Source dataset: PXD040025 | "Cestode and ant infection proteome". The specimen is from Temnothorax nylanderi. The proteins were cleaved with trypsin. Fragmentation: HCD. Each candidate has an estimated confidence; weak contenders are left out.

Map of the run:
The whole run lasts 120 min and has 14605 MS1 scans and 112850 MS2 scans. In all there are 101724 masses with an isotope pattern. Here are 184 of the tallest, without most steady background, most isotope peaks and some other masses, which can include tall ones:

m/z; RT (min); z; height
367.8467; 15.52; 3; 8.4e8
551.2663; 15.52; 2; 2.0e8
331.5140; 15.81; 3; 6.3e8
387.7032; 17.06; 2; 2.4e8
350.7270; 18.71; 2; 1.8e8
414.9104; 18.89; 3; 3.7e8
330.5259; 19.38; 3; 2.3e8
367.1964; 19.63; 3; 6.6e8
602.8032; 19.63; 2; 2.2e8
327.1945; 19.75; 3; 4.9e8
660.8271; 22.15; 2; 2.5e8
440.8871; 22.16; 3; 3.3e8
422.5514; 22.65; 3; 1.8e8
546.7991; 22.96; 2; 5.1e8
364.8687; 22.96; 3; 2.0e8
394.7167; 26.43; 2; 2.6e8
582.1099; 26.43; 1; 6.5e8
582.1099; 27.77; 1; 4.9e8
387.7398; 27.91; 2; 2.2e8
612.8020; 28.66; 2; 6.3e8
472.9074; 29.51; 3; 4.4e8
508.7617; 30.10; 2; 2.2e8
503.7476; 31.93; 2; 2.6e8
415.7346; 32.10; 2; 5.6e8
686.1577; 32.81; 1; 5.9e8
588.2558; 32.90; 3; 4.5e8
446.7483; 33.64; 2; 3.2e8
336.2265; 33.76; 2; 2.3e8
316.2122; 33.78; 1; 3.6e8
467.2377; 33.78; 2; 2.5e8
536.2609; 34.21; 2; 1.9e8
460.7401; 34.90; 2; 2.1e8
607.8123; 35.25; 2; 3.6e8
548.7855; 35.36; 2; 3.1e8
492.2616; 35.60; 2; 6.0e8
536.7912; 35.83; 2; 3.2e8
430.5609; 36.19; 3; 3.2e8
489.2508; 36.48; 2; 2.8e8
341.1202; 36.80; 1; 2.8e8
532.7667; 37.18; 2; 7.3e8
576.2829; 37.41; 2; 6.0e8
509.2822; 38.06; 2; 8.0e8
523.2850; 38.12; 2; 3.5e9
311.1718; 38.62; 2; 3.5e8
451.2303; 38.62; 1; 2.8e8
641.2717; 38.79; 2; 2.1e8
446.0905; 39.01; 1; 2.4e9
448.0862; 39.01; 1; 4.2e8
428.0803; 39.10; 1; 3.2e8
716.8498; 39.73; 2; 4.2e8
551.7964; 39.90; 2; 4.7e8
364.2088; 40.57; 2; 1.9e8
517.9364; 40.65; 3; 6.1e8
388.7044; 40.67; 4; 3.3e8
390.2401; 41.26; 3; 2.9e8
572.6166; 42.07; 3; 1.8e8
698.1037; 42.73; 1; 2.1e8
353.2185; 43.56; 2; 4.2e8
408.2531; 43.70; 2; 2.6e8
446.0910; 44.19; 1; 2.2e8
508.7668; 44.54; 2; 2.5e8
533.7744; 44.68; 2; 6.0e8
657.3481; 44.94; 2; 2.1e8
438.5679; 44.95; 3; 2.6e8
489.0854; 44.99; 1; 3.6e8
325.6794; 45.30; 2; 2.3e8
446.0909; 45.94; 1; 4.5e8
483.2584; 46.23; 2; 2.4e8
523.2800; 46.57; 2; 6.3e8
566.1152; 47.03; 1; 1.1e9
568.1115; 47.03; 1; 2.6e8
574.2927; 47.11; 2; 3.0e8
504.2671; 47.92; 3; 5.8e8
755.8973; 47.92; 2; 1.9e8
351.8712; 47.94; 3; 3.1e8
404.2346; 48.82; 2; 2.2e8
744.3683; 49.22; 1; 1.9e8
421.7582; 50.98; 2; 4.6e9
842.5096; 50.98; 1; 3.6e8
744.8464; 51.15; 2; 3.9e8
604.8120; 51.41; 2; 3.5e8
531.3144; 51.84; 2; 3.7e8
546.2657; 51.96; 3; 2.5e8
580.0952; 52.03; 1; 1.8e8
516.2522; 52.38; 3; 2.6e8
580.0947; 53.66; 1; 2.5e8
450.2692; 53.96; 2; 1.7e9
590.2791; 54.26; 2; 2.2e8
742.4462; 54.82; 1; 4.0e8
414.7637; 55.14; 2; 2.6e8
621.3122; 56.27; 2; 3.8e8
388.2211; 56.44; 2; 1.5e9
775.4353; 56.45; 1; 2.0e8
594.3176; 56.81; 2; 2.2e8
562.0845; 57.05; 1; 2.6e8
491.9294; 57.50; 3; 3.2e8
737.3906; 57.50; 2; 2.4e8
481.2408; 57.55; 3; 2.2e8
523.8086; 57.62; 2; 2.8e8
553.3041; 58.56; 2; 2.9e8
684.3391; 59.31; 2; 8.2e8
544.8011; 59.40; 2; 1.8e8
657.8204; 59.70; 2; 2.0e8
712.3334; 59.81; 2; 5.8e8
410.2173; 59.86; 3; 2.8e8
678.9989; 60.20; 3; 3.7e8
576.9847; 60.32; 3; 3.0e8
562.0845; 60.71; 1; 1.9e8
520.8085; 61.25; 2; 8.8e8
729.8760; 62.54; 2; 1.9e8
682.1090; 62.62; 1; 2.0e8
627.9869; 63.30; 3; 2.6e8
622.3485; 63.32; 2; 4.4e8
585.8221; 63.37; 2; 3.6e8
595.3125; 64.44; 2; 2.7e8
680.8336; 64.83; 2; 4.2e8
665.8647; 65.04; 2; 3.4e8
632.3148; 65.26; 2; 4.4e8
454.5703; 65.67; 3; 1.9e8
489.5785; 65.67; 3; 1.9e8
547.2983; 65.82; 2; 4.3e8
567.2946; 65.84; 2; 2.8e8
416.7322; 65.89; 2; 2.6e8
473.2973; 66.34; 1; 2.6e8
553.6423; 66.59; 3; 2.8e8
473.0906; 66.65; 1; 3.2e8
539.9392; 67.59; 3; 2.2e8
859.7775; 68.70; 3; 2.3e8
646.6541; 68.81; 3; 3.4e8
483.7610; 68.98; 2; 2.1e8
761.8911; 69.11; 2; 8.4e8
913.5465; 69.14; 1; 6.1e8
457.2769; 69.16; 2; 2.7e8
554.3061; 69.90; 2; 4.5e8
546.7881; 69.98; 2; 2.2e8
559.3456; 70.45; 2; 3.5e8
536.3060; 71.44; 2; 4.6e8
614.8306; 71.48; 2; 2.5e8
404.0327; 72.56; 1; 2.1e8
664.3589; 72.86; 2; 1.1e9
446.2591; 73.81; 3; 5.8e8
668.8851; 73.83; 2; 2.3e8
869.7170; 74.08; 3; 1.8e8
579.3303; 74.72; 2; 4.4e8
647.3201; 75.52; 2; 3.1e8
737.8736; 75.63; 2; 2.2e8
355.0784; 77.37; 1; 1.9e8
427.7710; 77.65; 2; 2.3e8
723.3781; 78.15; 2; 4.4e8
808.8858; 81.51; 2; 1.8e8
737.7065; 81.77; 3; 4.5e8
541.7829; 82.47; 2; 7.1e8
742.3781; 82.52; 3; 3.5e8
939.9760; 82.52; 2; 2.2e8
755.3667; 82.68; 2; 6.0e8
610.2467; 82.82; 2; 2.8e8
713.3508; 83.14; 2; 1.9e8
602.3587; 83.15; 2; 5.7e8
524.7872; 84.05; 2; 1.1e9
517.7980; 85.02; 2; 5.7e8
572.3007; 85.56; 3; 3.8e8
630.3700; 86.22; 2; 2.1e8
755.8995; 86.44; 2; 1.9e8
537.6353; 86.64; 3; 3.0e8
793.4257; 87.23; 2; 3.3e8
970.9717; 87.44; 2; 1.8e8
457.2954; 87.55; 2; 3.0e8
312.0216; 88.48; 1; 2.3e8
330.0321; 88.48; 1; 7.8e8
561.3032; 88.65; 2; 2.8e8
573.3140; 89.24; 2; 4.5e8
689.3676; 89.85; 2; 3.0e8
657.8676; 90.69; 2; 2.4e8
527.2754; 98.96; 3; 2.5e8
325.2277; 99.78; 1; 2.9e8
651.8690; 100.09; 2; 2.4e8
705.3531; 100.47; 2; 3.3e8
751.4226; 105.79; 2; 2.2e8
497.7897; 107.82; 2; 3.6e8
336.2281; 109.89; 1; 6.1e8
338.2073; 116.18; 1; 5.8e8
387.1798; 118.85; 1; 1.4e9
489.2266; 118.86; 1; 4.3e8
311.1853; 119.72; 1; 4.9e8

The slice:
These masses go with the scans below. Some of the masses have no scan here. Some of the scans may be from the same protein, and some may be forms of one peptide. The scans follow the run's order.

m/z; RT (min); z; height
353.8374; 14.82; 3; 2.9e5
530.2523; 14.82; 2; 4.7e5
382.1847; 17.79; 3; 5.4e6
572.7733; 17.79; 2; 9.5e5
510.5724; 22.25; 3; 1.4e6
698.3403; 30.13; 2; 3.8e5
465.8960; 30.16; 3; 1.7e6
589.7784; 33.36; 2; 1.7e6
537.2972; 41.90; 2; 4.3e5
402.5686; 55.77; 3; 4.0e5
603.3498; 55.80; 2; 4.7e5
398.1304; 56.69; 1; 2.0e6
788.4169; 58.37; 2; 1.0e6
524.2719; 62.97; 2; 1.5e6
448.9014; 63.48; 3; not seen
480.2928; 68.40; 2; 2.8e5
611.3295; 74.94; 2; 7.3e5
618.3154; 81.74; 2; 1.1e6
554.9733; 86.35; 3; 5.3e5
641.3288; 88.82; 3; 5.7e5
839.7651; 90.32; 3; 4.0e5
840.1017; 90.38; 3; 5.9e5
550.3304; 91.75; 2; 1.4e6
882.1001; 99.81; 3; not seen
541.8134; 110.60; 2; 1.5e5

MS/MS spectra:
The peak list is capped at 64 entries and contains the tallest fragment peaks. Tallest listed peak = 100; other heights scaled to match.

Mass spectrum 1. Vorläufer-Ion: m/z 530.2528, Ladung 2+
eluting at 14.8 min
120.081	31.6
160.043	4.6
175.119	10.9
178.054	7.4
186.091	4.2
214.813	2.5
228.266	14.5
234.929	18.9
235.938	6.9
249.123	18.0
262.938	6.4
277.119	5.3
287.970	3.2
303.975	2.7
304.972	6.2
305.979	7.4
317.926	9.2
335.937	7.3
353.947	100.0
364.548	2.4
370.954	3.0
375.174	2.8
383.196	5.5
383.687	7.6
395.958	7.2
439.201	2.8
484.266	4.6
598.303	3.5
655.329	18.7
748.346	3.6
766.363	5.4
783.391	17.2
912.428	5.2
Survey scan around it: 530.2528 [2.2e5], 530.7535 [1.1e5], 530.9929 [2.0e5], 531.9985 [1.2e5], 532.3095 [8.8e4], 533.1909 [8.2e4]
Annotated peaks: 175.119 y1 +R; 484.266 y4 +TAH; 598.303 y5 +N; 655.329 y6 +G; 783.391 y7 +Q; 912.428 y8 +E; 277.119 b2 +FE; 766.363 y7-NH3; 383.196 y7-H2O^2; 383.687 y7-NH3^2; 249.123 a2; 120.081 immonium F
First choice: FEQGNTAHR
Reliability: 99%

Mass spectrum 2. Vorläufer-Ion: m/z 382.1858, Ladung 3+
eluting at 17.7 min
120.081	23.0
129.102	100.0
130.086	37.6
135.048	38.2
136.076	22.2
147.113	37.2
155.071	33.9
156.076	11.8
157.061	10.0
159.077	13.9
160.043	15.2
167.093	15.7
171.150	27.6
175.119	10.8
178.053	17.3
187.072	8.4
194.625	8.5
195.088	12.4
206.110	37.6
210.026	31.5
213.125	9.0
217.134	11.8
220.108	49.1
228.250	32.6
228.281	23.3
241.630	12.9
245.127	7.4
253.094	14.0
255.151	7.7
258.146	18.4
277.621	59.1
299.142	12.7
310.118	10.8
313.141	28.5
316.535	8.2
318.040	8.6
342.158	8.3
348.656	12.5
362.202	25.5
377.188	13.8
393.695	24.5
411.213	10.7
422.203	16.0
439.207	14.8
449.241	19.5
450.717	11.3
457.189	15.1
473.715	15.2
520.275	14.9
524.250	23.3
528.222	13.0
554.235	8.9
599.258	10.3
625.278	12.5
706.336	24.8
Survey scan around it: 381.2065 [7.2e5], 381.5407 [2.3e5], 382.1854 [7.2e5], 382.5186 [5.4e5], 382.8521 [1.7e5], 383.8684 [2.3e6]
Annotated peaks: 147.113 y1 +K; 362.202 y3 +SQ; 449.241 y4 +S; 520.275 y5 +A; 706.336 y7 +DA; 422.203 y8^2 +H; 450.717 y9^2 +G; 524.250 y10^2 +F; 245.127 b2 +PF; 439.207 b4 +GH; 220.108 b4^2; 554.235 b5 +D; 277.621 b5^2; 625.278 b6 +A; 313.141 b6^2; 348.656 b7^2 +A; 129.102 y1-H2O; 130.086 y1-NH3; 258.146 y2-NH3; 217.134 a2; 411.213 a4; 159.077 internal AS; 167.093 internal GH-CO; 187.072 internal DA; 195.088 internal GH; 253.094 internal HD; 342.158 internal FGH; 120.081 immonium F
First choice: PFGHDAASSQK
Reliability: 99%

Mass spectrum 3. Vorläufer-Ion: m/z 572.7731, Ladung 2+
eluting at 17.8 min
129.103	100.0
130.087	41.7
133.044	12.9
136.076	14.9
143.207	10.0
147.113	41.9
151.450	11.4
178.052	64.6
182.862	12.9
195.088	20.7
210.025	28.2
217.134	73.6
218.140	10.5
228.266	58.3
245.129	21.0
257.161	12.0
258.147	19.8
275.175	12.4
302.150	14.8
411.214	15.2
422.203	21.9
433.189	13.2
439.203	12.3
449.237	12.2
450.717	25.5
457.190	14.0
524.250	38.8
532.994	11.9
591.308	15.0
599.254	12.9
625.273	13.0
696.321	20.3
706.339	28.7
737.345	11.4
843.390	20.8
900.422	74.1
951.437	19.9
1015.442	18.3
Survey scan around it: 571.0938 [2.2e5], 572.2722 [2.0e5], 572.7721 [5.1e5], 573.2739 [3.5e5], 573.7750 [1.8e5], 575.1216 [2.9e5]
Same neutral mass as scan 2, in a different charge state and at about the same time. Shared peaks include that scan's b4, b6, y1, y4, y7, y8^2, y9^2 and y10^2.
Annotated peaks: 147.113 y1 +K; 275.175 y2 +Q; 449.237 y4 +SS; 591.308 y6 +AA; 706.339 y7 +D; 843.390 y8 +H; 422.203 y8^2; 900.422 y9 +G; 450.717 y9^2; 524.250 y10^2 +F; 245.129 b2 +PF; 302.150 b3 +G; 439.203 b4 +H; 625.273 b6 +DA; 696.321 b7 +A; 129.103 y1-H2O; 130.087 y1-NH3; 257.161 y2-H2O; 258.147 y2-NH3; 217.134 a2; 411.214 a4; 195.088 internal GH
First choice: PFGHDAASSQK
Reliability: 99%

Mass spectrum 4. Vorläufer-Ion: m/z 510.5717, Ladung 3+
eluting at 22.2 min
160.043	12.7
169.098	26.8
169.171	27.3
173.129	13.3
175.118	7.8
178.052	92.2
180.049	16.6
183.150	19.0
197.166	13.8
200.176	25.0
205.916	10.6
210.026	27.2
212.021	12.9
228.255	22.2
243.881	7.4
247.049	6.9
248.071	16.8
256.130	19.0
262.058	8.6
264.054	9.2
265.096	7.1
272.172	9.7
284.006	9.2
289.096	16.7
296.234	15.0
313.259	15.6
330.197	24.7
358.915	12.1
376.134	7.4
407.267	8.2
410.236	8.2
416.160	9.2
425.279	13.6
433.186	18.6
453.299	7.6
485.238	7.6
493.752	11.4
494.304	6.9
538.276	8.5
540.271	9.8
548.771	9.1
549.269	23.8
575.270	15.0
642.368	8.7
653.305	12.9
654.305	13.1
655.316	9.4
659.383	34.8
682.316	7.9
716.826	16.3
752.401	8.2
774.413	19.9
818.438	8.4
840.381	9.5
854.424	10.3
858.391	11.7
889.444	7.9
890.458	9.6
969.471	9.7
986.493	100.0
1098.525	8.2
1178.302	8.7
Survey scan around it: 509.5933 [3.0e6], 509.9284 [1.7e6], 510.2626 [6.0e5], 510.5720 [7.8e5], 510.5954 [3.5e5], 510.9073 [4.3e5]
Annotated peaks: 659.383 y5; 330.197 y5^2; 774.413 y6 +D; 889.444 y7 +D; 986.493 y8 +P; 493.752 y8^2; 716.826 y12^2; 169.098 b2 +PA; 256.130 b3 +S; 416.160 b4 +C(cam); 969.471 y8-NH3; 485.238 y8-NH3^2; 548.771 y9-H2O^2; 549.269 y9-NH3^2
First choice: PASC(cam)QPDDIRNEK
Reliability: 99%

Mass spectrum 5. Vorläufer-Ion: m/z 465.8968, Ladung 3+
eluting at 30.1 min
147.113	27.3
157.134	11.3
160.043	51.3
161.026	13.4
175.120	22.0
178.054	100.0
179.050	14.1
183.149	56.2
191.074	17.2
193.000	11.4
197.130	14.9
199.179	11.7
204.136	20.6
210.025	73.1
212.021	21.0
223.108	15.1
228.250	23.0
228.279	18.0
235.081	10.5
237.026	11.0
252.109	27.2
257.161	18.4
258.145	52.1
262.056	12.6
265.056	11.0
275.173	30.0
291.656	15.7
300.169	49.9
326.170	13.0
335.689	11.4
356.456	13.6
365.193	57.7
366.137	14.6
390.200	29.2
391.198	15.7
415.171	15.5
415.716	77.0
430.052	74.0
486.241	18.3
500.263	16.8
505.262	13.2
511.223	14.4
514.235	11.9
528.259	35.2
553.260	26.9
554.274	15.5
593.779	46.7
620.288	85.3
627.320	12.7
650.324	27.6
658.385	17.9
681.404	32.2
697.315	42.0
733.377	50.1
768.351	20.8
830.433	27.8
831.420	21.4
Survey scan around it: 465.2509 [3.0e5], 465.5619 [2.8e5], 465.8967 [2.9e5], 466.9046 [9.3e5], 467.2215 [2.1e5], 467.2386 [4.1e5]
Annotated peaks: 147.113 y1 +K; 275.173 y2 +Q; 390.200 y3 +D; 553.260 y4 +Y; 697.315 y6 +GS; 768.351 y7 +A; 365.193 b3 +LNH; 528.259 b4 +Y; 627.320 b5 +V; 257.161 y2-H2O; 258.145 y2-NH3; 511.223 b4-NH3; 500.263 a4; 391.198 internal YVAG; 415.171 internal NHY
First choice: LNHYVAGSYDQK picked at isotope +1
Reliability: 99%

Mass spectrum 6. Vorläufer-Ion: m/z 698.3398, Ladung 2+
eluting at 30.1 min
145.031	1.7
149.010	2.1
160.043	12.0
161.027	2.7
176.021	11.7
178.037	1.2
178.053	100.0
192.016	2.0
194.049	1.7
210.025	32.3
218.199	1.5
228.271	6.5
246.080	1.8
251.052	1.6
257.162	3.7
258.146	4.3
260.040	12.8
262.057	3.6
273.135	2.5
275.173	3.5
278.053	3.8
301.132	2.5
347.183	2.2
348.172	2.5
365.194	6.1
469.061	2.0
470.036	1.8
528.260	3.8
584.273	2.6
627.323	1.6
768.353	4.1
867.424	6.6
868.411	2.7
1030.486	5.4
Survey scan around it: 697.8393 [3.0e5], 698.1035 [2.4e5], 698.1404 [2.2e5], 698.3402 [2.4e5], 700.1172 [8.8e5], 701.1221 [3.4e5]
Annotated peaks: 275.173 y2 +QK; 768.353 y7; 867.424 y8 +V; 1030.486 y9 +Y; 584.273 y10^2 +H; 365.194 b3 +LNH; 528.260 b4 +Y; 627.323 b5 +V; 257.162 y2-H2O; 258.146 y2-NH3; 347.183 b3-H2O; 348.172 b3-NH3
First choice: LNHYVAGSYDQK picked at isotope +1
Reliability: 90%

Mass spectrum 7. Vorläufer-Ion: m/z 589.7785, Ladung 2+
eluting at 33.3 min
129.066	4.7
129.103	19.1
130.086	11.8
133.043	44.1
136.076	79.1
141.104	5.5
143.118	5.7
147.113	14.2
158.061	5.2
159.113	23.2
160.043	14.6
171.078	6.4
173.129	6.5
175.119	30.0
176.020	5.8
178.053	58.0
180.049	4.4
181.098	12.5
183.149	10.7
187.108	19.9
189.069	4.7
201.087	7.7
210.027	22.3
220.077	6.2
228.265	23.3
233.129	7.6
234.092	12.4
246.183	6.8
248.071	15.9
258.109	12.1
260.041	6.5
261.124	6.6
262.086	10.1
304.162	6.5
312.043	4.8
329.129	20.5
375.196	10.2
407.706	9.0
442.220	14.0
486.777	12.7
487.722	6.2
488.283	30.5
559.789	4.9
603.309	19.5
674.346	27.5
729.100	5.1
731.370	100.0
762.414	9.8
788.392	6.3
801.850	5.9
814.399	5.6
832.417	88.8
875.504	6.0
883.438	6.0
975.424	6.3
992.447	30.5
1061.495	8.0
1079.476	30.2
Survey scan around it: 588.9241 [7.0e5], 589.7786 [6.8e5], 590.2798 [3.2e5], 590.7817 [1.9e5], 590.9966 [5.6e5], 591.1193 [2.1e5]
Annotated peaks: 175.119 y1 +R; 304.162 y2 +E; 375.196 y3 +A; 488.283 y4 +L; 603.309 y5 +D; 674.346 y6 +A; 731.370 y7 +G; 832.417 y8 +T; 992.447 y9 +C(cam); 1079.476 y10 +S; 187.108 b2 +VS; 814.399 y8-H2O; 407.706 y8-H2O^2; 975.424 y9-NH3; 487.722 y9-H2O^2; 329.129 b3-H2O; 159.113 a2; 129.066 internal GA; 201.087 internal AE; 220.077 internal SC(cam)-CO; 234.092 internal C(cam)T-CO; 248.071 internal SC(cam); 262.086 internal C(cam)T; 133.043 immonium C(cam)
First choice: VSC(cam)TGADLAER
Reliability: 99%

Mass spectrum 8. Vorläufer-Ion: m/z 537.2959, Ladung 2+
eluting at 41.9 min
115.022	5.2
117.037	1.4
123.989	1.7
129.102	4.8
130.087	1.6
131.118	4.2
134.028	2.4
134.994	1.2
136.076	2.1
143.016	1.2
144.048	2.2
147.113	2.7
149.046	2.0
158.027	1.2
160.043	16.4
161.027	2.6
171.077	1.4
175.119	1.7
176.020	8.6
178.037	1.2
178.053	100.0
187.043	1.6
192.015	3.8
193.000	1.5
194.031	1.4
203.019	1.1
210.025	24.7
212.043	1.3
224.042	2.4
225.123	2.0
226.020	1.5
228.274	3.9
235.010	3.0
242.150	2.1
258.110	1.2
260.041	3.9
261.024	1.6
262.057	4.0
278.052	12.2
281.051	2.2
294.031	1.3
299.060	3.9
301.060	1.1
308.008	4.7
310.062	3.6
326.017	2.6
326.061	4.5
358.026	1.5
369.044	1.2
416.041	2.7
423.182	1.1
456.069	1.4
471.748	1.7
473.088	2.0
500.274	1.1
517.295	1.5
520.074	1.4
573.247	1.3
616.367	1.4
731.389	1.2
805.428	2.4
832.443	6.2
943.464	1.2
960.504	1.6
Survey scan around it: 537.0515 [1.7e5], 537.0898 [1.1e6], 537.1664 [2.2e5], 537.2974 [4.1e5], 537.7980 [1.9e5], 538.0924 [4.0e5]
Annotated peaks: 147.113 y1 +K; 517.295 y4 +QEI; 616.367 y5 +V; 731.389 y6 +D; 832.443 y7 +T; 960.504 y8 +Q; 242.150 b2 +IQ; 129.102 y1-H2O; 130.087 y1-NH3; 500.274 y4-NH3; 943.464 y8-NH3; 471.748 y8-H2O^2; 225.123 b2-NH3
First choice: IQTDVQEIK
Reliability: 90%

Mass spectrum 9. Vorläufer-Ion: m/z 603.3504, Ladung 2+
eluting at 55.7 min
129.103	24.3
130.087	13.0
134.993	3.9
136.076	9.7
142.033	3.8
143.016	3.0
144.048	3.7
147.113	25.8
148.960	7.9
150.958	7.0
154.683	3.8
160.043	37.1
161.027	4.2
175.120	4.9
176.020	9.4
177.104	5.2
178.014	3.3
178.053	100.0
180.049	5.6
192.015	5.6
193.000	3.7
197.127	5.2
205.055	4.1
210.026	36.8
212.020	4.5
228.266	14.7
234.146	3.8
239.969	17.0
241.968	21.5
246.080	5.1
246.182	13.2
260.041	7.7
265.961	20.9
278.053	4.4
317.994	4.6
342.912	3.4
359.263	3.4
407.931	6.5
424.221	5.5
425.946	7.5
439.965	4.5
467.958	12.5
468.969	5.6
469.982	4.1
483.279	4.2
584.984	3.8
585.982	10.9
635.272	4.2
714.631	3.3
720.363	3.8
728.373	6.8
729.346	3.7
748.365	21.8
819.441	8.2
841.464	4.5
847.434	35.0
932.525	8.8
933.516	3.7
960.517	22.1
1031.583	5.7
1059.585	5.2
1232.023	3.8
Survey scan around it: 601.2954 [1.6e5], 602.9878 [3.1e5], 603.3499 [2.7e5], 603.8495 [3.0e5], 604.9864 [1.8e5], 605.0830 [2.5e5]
Annotated peaks: 147.113 y1 +K; 246.182 y2 +V; 359.263 y3 +I; 748.365 b6; 847.434 b7 +V; 424.221 b7^2; 960.517 b8 +I; 1059.585 b9 +V; 129.103 y1-H2O; 130.087 y1-NH3; 819.441 a7; 932.525 a8; 136.076 immonium Y
First choice: ERGEYIVIVK
Reliability: 75%

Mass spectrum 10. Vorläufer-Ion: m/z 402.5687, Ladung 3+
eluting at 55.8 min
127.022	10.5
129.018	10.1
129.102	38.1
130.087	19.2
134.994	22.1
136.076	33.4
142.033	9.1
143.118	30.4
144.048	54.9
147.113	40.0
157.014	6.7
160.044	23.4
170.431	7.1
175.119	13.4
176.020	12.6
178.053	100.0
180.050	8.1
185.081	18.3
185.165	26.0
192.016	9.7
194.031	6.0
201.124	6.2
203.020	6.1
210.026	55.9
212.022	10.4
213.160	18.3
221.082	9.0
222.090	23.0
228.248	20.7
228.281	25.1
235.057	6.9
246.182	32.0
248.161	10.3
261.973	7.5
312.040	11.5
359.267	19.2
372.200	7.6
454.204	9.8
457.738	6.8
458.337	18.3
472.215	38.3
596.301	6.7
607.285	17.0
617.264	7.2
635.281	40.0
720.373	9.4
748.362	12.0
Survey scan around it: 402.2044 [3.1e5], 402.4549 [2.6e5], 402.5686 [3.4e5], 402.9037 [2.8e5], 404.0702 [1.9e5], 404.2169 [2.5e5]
Annotated peaks: 147.113 y1 +K; 246.182 y2 +V; 359.267 y3 +I; 458.337 y4 +V; 472.215 b4; 635.281 b5 +Y; 748.362 b6 +I; 129.102 y1-H2O; 130.087 y1-NH3; 454.204 b4-H2O; 617.264 b5-H2O; 607.285 a5; 720.373 a6; 136.076 immonium Y
First choice: ERGEYIVIVK
Reliability: 98%

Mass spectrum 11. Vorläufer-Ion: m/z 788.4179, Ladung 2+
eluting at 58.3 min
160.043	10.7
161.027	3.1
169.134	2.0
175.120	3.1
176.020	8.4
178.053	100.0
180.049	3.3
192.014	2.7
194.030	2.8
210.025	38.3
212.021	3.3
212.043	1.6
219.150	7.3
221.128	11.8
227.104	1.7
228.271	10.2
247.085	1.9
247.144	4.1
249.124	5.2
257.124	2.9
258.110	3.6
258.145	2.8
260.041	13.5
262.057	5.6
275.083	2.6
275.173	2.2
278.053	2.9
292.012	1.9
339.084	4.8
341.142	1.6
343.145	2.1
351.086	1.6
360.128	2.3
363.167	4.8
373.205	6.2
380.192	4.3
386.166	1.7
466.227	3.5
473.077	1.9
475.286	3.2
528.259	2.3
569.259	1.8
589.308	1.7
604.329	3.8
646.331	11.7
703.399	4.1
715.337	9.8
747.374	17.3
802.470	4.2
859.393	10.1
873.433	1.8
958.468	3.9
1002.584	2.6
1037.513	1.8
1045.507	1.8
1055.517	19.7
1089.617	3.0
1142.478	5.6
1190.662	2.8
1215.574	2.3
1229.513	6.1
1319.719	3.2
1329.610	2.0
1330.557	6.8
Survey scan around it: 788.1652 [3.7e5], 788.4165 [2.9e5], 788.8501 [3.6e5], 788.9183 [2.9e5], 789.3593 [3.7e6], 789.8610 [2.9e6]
Annotated peaks: 275.173 y2 +QK; 475.286 y4 +TV; 604.329 y5 +E; 703.399 y6 +V; 802.470 y7 +V; 1002.584 y9 +SI; 1089.617 y10 +S; 1190.662 y11 +T; 1319.719 y12 +E; 257.124 b3 +GAQ; 386.166 b4 +E; 873.433 b9; 258.145 y2-NH3
First choice: GAQETSSIVVETVQK
Reliability: 90%

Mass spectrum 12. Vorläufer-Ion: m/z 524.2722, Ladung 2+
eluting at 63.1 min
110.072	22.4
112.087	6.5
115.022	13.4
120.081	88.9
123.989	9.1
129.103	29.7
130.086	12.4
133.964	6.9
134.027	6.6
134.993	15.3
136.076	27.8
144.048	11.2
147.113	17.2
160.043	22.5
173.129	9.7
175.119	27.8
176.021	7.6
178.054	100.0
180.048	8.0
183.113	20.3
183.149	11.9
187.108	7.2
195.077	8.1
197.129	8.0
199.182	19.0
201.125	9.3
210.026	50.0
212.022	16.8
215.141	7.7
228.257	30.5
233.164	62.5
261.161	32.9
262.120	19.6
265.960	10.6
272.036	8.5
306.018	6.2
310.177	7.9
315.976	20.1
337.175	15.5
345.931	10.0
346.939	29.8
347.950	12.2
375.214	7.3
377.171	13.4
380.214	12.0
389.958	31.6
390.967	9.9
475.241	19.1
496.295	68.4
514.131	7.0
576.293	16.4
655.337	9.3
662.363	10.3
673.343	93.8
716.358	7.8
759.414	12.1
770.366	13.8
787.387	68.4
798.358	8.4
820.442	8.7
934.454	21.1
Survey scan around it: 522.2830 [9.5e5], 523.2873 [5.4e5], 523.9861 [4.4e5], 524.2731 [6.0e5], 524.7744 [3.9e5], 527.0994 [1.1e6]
Annotated peaks: 175.119 y1 +R; 475.241 y3 +WN; 576.293 y4 +T; 673.343 y5 +P; 337.175 y5^2; 787.387 y6 +N; 934.454 y7 +F; 261.161 b2 +IF; 655.337 y5-H2O; 770.366 y6-NH3; 233.164 a2; 112.087 immonium R-NH3; 120.081 immonium F
First choice: IFNPTWNR
Reliability: 99%

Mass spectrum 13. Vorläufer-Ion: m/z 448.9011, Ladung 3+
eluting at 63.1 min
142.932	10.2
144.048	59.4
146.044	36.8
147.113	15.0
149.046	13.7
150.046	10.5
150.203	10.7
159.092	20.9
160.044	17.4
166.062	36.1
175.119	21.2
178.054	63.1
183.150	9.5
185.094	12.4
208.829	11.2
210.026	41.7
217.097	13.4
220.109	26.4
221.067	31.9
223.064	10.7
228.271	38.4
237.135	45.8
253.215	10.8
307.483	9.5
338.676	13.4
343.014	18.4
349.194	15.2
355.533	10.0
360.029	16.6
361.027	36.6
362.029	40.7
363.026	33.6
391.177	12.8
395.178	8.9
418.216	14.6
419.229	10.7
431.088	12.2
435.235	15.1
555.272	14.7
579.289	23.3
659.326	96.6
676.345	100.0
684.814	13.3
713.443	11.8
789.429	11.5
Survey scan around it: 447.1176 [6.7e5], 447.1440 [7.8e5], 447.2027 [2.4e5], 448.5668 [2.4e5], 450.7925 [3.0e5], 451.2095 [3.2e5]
Annotated peaks: 175.119 y1 +R; 435.235 y3 +PY; 579.289 y5 +GS; 676.345 y6 +P; 338.676 y6^2; 789.429 y7 +I; 418.216 b4; 555.272 b5 +H; 659.326 y6-NH3
First choice: FNGVHIPGSPYR picked at isotope +1
Reliability: 98%

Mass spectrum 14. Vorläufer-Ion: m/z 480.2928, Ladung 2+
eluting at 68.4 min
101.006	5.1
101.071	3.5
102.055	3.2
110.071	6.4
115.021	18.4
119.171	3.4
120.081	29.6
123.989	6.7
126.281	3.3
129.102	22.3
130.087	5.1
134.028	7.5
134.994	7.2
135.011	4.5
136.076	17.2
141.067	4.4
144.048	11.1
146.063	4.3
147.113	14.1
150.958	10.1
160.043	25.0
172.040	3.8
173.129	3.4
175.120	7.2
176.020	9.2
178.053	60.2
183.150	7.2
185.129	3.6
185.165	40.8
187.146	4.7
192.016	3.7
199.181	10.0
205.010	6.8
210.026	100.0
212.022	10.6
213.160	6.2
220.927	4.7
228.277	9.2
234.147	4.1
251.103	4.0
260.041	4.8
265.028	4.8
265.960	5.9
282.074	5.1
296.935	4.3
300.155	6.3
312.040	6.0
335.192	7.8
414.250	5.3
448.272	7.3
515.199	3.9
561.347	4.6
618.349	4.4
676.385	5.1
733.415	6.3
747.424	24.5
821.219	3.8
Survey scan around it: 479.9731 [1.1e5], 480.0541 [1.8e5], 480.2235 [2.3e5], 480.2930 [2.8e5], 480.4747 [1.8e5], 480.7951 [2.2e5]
Annotated peaks: 147.113 y1 +K; 234.147 y2 +S; 335.192 y3 +T; 448.272 y4 +L; 676.385 y6 +DI; 747.424 y7 +A; 213.160 b2 +VI; 129.102 y1-H2O; 130.087 y1-NH3; 185.165 a2
First choice: VIADILTSK
Reliability: 99%

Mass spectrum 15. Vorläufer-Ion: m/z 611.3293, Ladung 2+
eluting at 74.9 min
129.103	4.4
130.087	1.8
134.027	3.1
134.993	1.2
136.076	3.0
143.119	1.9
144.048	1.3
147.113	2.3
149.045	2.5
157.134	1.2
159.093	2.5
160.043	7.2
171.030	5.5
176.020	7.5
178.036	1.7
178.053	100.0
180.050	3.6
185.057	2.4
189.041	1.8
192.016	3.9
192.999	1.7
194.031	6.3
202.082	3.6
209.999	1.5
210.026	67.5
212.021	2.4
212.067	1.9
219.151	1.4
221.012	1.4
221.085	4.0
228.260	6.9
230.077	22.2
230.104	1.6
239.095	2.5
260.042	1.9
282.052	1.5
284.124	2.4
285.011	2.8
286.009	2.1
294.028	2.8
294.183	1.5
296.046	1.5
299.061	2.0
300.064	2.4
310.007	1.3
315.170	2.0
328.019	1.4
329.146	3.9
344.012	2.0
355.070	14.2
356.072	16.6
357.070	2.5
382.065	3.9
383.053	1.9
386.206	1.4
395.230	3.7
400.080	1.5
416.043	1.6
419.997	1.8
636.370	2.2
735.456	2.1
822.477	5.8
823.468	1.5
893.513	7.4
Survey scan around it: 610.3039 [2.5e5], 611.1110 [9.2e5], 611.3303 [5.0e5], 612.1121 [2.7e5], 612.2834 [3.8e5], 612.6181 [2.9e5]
Annotated peaks: 147.113 y1 +K; 294.183 y2 +F; 395.230 y3 +T; 636.370 y5 +QI; 822.477 y7 +SV; 893.513 y8 +A; 230.077 b2 +DN; 329.146 b3 +V; 129.103 y1-H2O; 130.087 y1-NH3; 212.067 b2-H2O; 202.082 a2
First choice: DNVASVQITFK
Reliability: 90%

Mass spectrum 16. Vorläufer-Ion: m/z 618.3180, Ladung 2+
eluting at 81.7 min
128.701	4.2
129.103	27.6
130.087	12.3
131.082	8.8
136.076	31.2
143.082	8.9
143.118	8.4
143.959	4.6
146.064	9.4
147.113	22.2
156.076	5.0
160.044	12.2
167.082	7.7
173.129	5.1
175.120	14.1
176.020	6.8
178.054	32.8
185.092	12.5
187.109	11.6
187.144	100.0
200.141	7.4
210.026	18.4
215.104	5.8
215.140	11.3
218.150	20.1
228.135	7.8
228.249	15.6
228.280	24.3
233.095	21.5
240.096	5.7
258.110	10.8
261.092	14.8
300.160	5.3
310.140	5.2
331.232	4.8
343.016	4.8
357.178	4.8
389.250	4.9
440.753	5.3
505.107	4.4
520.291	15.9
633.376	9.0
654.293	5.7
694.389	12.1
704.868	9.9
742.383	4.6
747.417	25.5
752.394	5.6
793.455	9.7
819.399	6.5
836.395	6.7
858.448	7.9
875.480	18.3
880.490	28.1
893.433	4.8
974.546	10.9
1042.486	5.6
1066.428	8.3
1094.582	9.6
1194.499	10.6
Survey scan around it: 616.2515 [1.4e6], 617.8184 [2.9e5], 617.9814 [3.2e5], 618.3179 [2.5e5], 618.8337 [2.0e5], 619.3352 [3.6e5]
Annotated peaks: 175.120 y1 +R; 389.250 y3 +TL; 520.291 y4 +M; 633.376 y5 +L; 747.417 y6 +N; 875.480 y7 +Q; 974.546 y8 +V; 261.092 b2 +EM; 858.448 y7-NH3; 233.095 a2
First choice: EMVQNLMTLR picked at isotope +1
Reliability: 99%

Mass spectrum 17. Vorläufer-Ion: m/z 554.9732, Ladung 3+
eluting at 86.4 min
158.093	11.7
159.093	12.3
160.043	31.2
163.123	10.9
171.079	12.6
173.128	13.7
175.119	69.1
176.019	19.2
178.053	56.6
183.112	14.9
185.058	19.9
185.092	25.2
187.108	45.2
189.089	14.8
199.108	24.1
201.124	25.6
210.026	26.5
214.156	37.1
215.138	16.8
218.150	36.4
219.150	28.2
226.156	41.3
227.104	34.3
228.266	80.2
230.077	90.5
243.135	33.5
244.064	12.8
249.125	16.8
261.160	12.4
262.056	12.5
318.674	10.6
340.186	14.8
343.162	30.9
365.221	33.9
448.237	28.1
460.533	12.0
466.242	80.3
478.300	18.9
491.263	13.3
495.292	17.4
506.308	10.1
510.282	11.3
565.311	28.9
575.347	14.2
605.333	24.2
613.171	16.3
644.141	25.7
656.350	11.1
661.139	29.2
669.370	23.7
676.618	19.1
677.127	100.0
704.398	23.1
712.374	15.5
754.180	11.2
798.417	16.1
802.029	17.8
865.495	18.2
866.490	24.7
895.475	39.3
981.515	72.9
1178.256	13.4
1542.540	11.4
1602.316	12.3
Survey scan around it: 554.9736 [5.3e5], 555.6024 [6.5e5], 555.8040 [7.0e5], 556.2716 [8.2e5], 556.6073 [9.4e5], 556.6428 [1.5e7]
Annotated peaks: 175.119 y1 +R; 466.242 y4 +GYA; 565.311 y5 +V; 712.374 y6 +F; 981.515 y9 +PTA; 491.263 y9^2; 230.077 b2 +DN; 343.162 b3 +L; 158.093 y1-NH3; 495.292 internal PKPTA
First choice: DNLLPKPTAFVGYAR picked at isotope +1
Reliability: 99%

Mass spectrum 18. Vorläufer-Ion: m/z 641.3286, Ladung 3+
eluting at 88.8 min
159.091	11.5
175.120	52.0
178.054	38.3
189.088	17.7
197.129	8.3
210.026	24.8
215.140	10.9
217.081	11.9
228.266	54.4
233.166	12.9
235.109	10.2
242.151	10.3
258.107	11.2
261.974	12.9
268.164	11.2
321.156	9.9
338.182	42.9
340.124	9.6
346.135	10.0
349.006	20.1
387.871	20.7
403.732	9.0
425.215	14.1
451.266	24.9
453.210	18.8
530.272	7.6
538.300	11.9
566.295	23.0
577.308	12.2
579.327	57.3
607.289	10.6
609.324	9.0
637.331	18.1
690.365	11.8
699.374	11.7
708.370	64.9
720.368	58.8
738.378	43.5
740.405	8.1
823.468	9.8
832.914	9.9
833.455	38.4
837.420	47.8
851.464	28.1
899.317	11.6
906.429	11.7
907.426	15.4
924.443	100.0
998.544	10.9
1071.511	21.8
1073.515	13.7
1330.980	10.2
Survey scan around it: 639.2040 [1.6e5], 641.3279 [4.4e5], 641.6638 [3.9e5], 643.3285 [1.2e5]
Annotated peaks: 175.120 y1 +R; 338.182 y2 +Y; 451.266 y3 +I; 579.327 y4 +Q; 708.370 y5 +E; 924.443 y7 +SE; 1071.511 y8 +F; 453.210 b4; 566.295 b5 +L; 637.331 b6 +A; 738.378 b7 +T; 851.464 b8 +L; 321.156 y2-NH3; 690.365 y5-H2O; 906.429 y7-H2O; 907.426 y7-NH3; 720.368 b7-H2O; 833.455 b8-H2O; 425.215 a4; 538.300 a5; 823.468 a8; 189.088 internal SE-CO; 197.129 internal TL-H2O; 215.140 internal TL; 217.081 internal SE; 235.109 internal FS; 242.151 internal QI; 258.107 internal EQ; 340.124 internal SDH
First choice: LSDHLATLFSEEQIYR
Reliability: 99%

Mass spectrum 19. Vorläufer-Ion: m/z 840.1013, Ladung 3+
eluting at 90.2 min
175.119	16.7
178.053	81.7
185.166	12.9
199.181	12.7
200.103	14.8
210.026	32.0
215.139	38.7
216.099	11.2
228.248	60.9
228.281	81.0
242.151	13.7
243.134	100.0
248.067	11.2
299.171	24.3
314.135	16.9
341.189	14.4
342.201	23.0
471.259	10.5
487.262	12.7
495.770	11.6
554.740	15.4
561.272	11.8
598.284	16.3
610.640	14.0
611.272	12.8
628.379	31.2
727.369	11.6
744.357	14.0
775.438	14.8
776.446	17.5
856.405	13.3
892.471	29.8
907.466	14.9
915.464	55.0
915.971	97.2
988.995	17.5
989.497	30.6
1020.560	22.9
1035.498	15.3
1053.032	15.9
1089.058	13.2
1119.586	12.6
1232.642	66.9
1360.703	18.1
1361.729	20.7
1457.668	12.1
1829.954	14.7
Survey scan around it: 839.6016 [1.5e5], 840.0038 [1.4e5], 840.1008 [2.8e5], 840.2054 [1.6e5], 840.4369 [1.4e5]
Annotated peaks: 175.119 y1 +R; 892.471 y7; 1020.560 y8 +K; 1232.642 y10 +PD; 1360.703 y11 +Q; 915.464 y16^2; 988.995 y17^2 +F; 1053.032 y18^2 +Q; 243.134 b2 +LE; 342.201 b3 +V; 215.139 a2; 299.171 internal VAQ; 314.135 internal PES; 598.284 internal PESGVQ; 915.971 y16^2 isotope; 989.497 y17^2 isotope
First choice: LEVAQFPESGVQPDKPC(cam)TFLVR picked at isotope +1
Reliability: 90%

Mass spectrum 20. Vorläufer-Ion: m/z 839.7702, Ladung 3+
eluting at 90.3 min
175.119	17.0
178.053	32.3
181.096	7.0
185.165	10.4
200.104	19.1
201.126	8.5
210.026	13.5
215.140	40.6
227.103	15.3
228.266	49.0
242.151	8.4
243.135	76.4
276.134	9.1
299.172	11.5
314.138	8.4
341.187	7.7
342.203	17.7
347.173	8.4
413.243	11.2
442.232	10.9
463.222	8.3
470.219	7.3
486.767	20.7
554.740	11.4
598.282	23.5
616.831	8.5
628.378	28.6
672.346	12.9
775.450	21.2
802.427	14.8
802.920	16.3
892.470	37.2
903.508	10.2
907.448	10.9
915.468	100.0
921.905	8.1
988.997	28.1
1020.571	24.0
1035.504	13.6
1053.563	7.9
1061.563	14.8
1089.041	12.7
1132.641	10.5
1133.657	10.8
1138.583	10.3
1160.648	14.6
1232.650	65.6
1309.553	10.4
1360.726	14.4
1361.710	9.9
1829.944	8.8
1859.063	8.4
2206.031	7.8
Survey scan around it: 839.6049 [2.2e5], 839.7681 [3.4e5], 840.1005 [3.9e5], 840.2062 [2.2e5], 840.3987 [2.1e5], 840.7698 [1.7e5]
Annotated peaks: 175.119 y1 +R; 892.470 y7; 1020.571 y8 +K; 1232.650 y10 +PD; 616.831 y10^2; 1360.726 y11 +Q; 802.427 y14^2 +SGV; 1829.944 y16 +PE; 915.468 y16^2; 988.997 y17^2 +F; 243.135 b2 +LE; 342.203 b3 +V; 413.243 b4 +A; 672.346 y11-NH3^2; 215.140 a2; 200.104 internal AQ; 227.103 internal PE; 276.134 internal QF; 299.172 internal VAQ; 314.138 internal PES; 347.173 internal AQF; 598.282 internal PESGVQ
First choice: LEVAQFPESGVQPDKPC(cam)TFLVR
Reliability: 99%

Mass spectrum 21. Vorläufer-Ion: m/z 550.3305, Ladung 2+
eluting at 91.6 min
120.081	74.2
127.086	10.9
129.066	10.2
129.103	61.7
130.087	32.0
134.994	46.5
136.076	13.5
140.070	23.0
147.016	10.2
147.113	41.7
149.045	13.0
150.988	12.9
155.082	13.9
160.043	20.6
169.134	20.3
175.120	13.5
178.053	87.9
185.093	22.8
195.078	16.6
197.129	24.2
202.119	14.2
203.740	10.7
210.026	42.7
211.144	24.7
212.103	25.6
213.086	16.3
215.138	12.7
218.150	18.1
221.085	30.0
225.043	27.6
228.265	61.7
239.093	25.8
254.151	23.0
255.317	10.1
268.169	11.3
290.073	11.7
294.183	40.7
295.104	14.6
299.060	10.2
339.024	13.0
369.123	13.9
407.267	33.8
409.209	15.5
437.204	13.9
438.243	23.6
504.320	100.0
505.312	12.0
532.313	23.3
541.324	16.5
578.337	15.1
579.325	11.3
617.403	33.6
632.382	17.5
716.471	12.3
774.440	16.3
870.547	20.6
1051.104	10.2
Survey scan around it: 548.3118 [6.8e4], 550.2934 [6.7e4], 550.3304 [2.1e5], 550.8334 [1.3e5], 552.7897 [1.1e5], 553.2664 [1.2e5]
Annotated peaks: 147.113 y1 +K; 294.183 y2 +F; 407.267 y3 +L; 504.320 y4 +P; 617.403 y5 +L; 716.471 y6 +V; 870.547 y8 +GP; 129.103 y1-H2O; 130.087 y1-NH3; 212.103 b2-H2O; 213.086 b2-NH3; 578.337 b6-H2O; 202.119 a2; 541.324 p-H2O^2; 254.151 internal GPV; 120.081 immonium F
First choice: QTGPVLPLFK
Reliability: 99%

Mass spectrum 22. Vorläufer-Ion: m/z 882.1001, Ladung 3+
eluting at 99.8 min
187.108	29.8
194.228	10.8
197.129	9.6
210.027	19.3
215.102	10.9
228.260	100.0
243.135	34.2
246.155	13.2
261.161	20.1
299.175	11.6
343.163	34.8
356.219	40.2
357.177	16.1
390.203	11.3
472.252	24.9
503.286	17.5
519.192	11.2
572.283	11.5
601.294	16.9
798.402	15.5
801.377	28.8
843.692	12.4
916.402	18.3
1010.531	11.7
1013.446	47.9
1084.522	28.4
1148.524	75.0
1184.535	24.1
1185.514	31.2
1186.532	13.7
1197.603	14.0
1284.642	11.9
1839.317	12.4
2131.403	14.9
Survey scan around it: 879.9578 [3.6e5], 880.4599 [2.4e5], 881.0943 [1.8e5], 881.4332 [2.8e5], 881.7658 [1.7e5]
Annotated peaks: 246.155 y2 +AR; 472.252 y4 +PE; 601.294 y5 +E; 801.377 y7 +AE; 916.402 y8 +D; 1013.446 y9 +P; 1184.535 y11 +GN; 215.102 b2 +DV; 343.163 b3 +Q; 798.402 b7; 1084.522 y20-H2O^2; 187.108 a2; 357.177 internal QLD
First choice: DVQLDQVVLGQYVGNPDAEEPEAR picked at isotope +3
Reliability: 85%

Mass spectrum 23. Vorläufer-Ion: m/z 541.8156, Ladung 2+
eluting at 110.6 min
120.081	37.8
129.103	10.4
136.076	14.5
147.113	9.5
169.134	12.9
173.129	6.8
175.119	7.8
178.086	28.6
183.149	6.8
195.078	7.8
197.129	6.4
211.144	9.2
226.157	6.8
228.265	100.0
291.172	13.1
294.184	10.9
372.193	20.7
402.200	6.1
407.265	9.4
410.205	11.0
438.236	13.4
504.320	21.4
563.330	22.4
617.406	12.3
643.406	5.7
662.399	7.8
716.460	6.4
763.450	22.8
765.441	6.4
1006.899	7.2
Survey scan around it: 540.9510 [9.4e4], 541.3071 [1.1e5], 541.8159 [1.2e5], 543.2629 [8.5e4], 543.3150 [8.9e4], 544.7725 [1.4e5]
Compared with scan 21, this peptide measures about 17.03 Da lighter. The peaks in common include scan 21's y1, y2, y3, y4 and y5.
Annotated peaks: 147.113 y1 +K; 294.184 y2 +F; 407.265 y3 +L; 504.320 y4 +P; 617.406 y5 +L; 129.103 y1-H2O; 195.078 b2-H2O; 120.081 immonium F
First choice: (pyro)-QTGPVLPLFK
Reliability: 99%

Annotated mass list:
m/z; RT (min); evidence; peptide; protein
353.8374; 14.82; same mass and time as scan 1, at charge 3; FEQGNTAHR; Glucose-6-phosphate 1-dehydrogenase (A0A6J1PXS4)
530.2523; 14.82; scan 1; FEQGNTAHR; Glucose-6-phosphate 1-dehydrogenase (A0A6J1PXS4)
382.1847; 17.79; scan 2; PFGHDAASSQK; Glucose-6-phosphate 1-dehydrogenase (A0A6J1PXS4)
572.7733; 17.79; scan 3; PFGHDAASSQK; Glucose-6-phosphate 1-dehydrogenase (A0A6J1PXS4)
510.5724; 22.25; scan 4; PASC(cam)QPDDIRNEK; Glucose-6-phosphate 1-dehydrogenase (A0A6J1PXS4)
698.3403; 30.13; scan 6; LNHYVAGSYDQK picked at isotope +1; Glucose-6-phosphate 1-dehydrogenase (A0A6J1PXS4)
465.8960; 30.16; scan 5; LNHYVAGSYDQK picked at isotope +1; Glucose-6-phosphate 1-dehydrogenase (A0A6J1PXS4)
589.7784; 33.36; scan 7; VSC(cam)TGADLAER; Filamin-A isoform X6 (A0A6J1QE50)
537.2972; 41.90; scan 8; IQTDVQEIK; IST1 homolog (A0A6J1PEE7)
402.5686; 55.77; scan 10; ERGEYIVIVK; Filamin-A isoform X6 (A0A6J1QE50)
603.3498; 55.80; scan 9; ERGEYIVIVK (uncertain); Filamin-A isoform X6 (A0A6J1QE50), if the peptide is right
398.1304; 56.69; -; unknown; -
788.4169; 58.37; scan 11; GAQETSSIVVETVQK; Filamin-A isoform X6 (A0A6J1QE50)
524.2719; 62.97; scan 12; IFNPTWNR; Glucose-6-phosphate 1-dehydrogenase (A0A6J1PXS4)
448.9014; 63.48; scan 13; FNGVHIPGSPYR picked at isotope +1; Filamin-A isoform X6 (A0A6J1QE50)
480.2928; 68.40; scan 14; VIADILTSK; IST1 homolog (A0A6J1PEE7)
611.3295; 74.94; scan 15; DNVASVQITFK; Glucose-6-phosphate 1-dehydrogenase (A0A6J1PXS4)
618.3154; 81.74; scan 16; EMVQNLMTLR picked at isotope +1; Glucose-6-phosphate 1-dehydrogenase (A0A6J1PXS4)
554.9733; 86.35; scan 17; DNLLPKPTAFVGYAR picked at isotope +1; Glucose-6-phosphate 1-dehydrogenase (A0A6J1PXS4)
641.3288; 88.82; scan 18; LSDHLATLFSEEQIYR; Glucose-6-phosphate 1-dehydrogenase (A0A6J1PXS4)
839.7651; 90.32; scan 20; LEVAQFPESGVQPDKPC(cam)TFLVR; Filamin-A isoform X6 (A0A6J1QE50)
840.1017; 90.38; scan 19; LEVAQFPESGVQPDKPC(cam)TFLVR picked at isotope +1; Filamin-A isoform X6 (A0A6J1QE50)
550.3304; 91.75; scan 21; QTGPVLPLFK; Filamin-A isoform X6 (A0A6J1QE50)
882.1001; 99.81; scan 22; DVQLDQVVLGQYVGNPDAEEPEAR picked at isotope +3; Glucose-6-phosphate 1-dehydrogenase (A0A6J1PXS4)
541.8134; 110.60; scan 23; (pyro)-QTGPVLPLFK; Filamin-A isoform X6 (A0A6J1QE50)

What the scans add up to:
- Scans 1, 2, 3, 4, 5, 6, 12, 15, 16, 17, 18 and 22: 10 peptides of Glucose-6-phosphate 1-dehydrogenase (LOC112456087, A0A6J1PXS4, Temnothorax curvispinosus). These scans cover residues 61-75, 107-118, 131-139, 175-201, 209-218, 223-241, 279-291 and 300-323 of its 516 residues.
- Scans 7, 10, 11, 13, 19, 20, 21 and 23: 6 peptides of Filamin-A isoform X6 (LOC112459901, A0A6J1QE50, Temnothorax curvispinosus). These scans cover residues 2229-2250, 2300-2311, 2405-2430, 2436-2445 and 2513-2522 of its 2537 residues. Scan 9 may belong here too.
- Scans 8 and 14: 2 peptides of IST1 homolog (LOC112452019, A0A6J1PEE7, Temnothorax curvispinosus). These scans cover residues 95-112 of its 348 residues.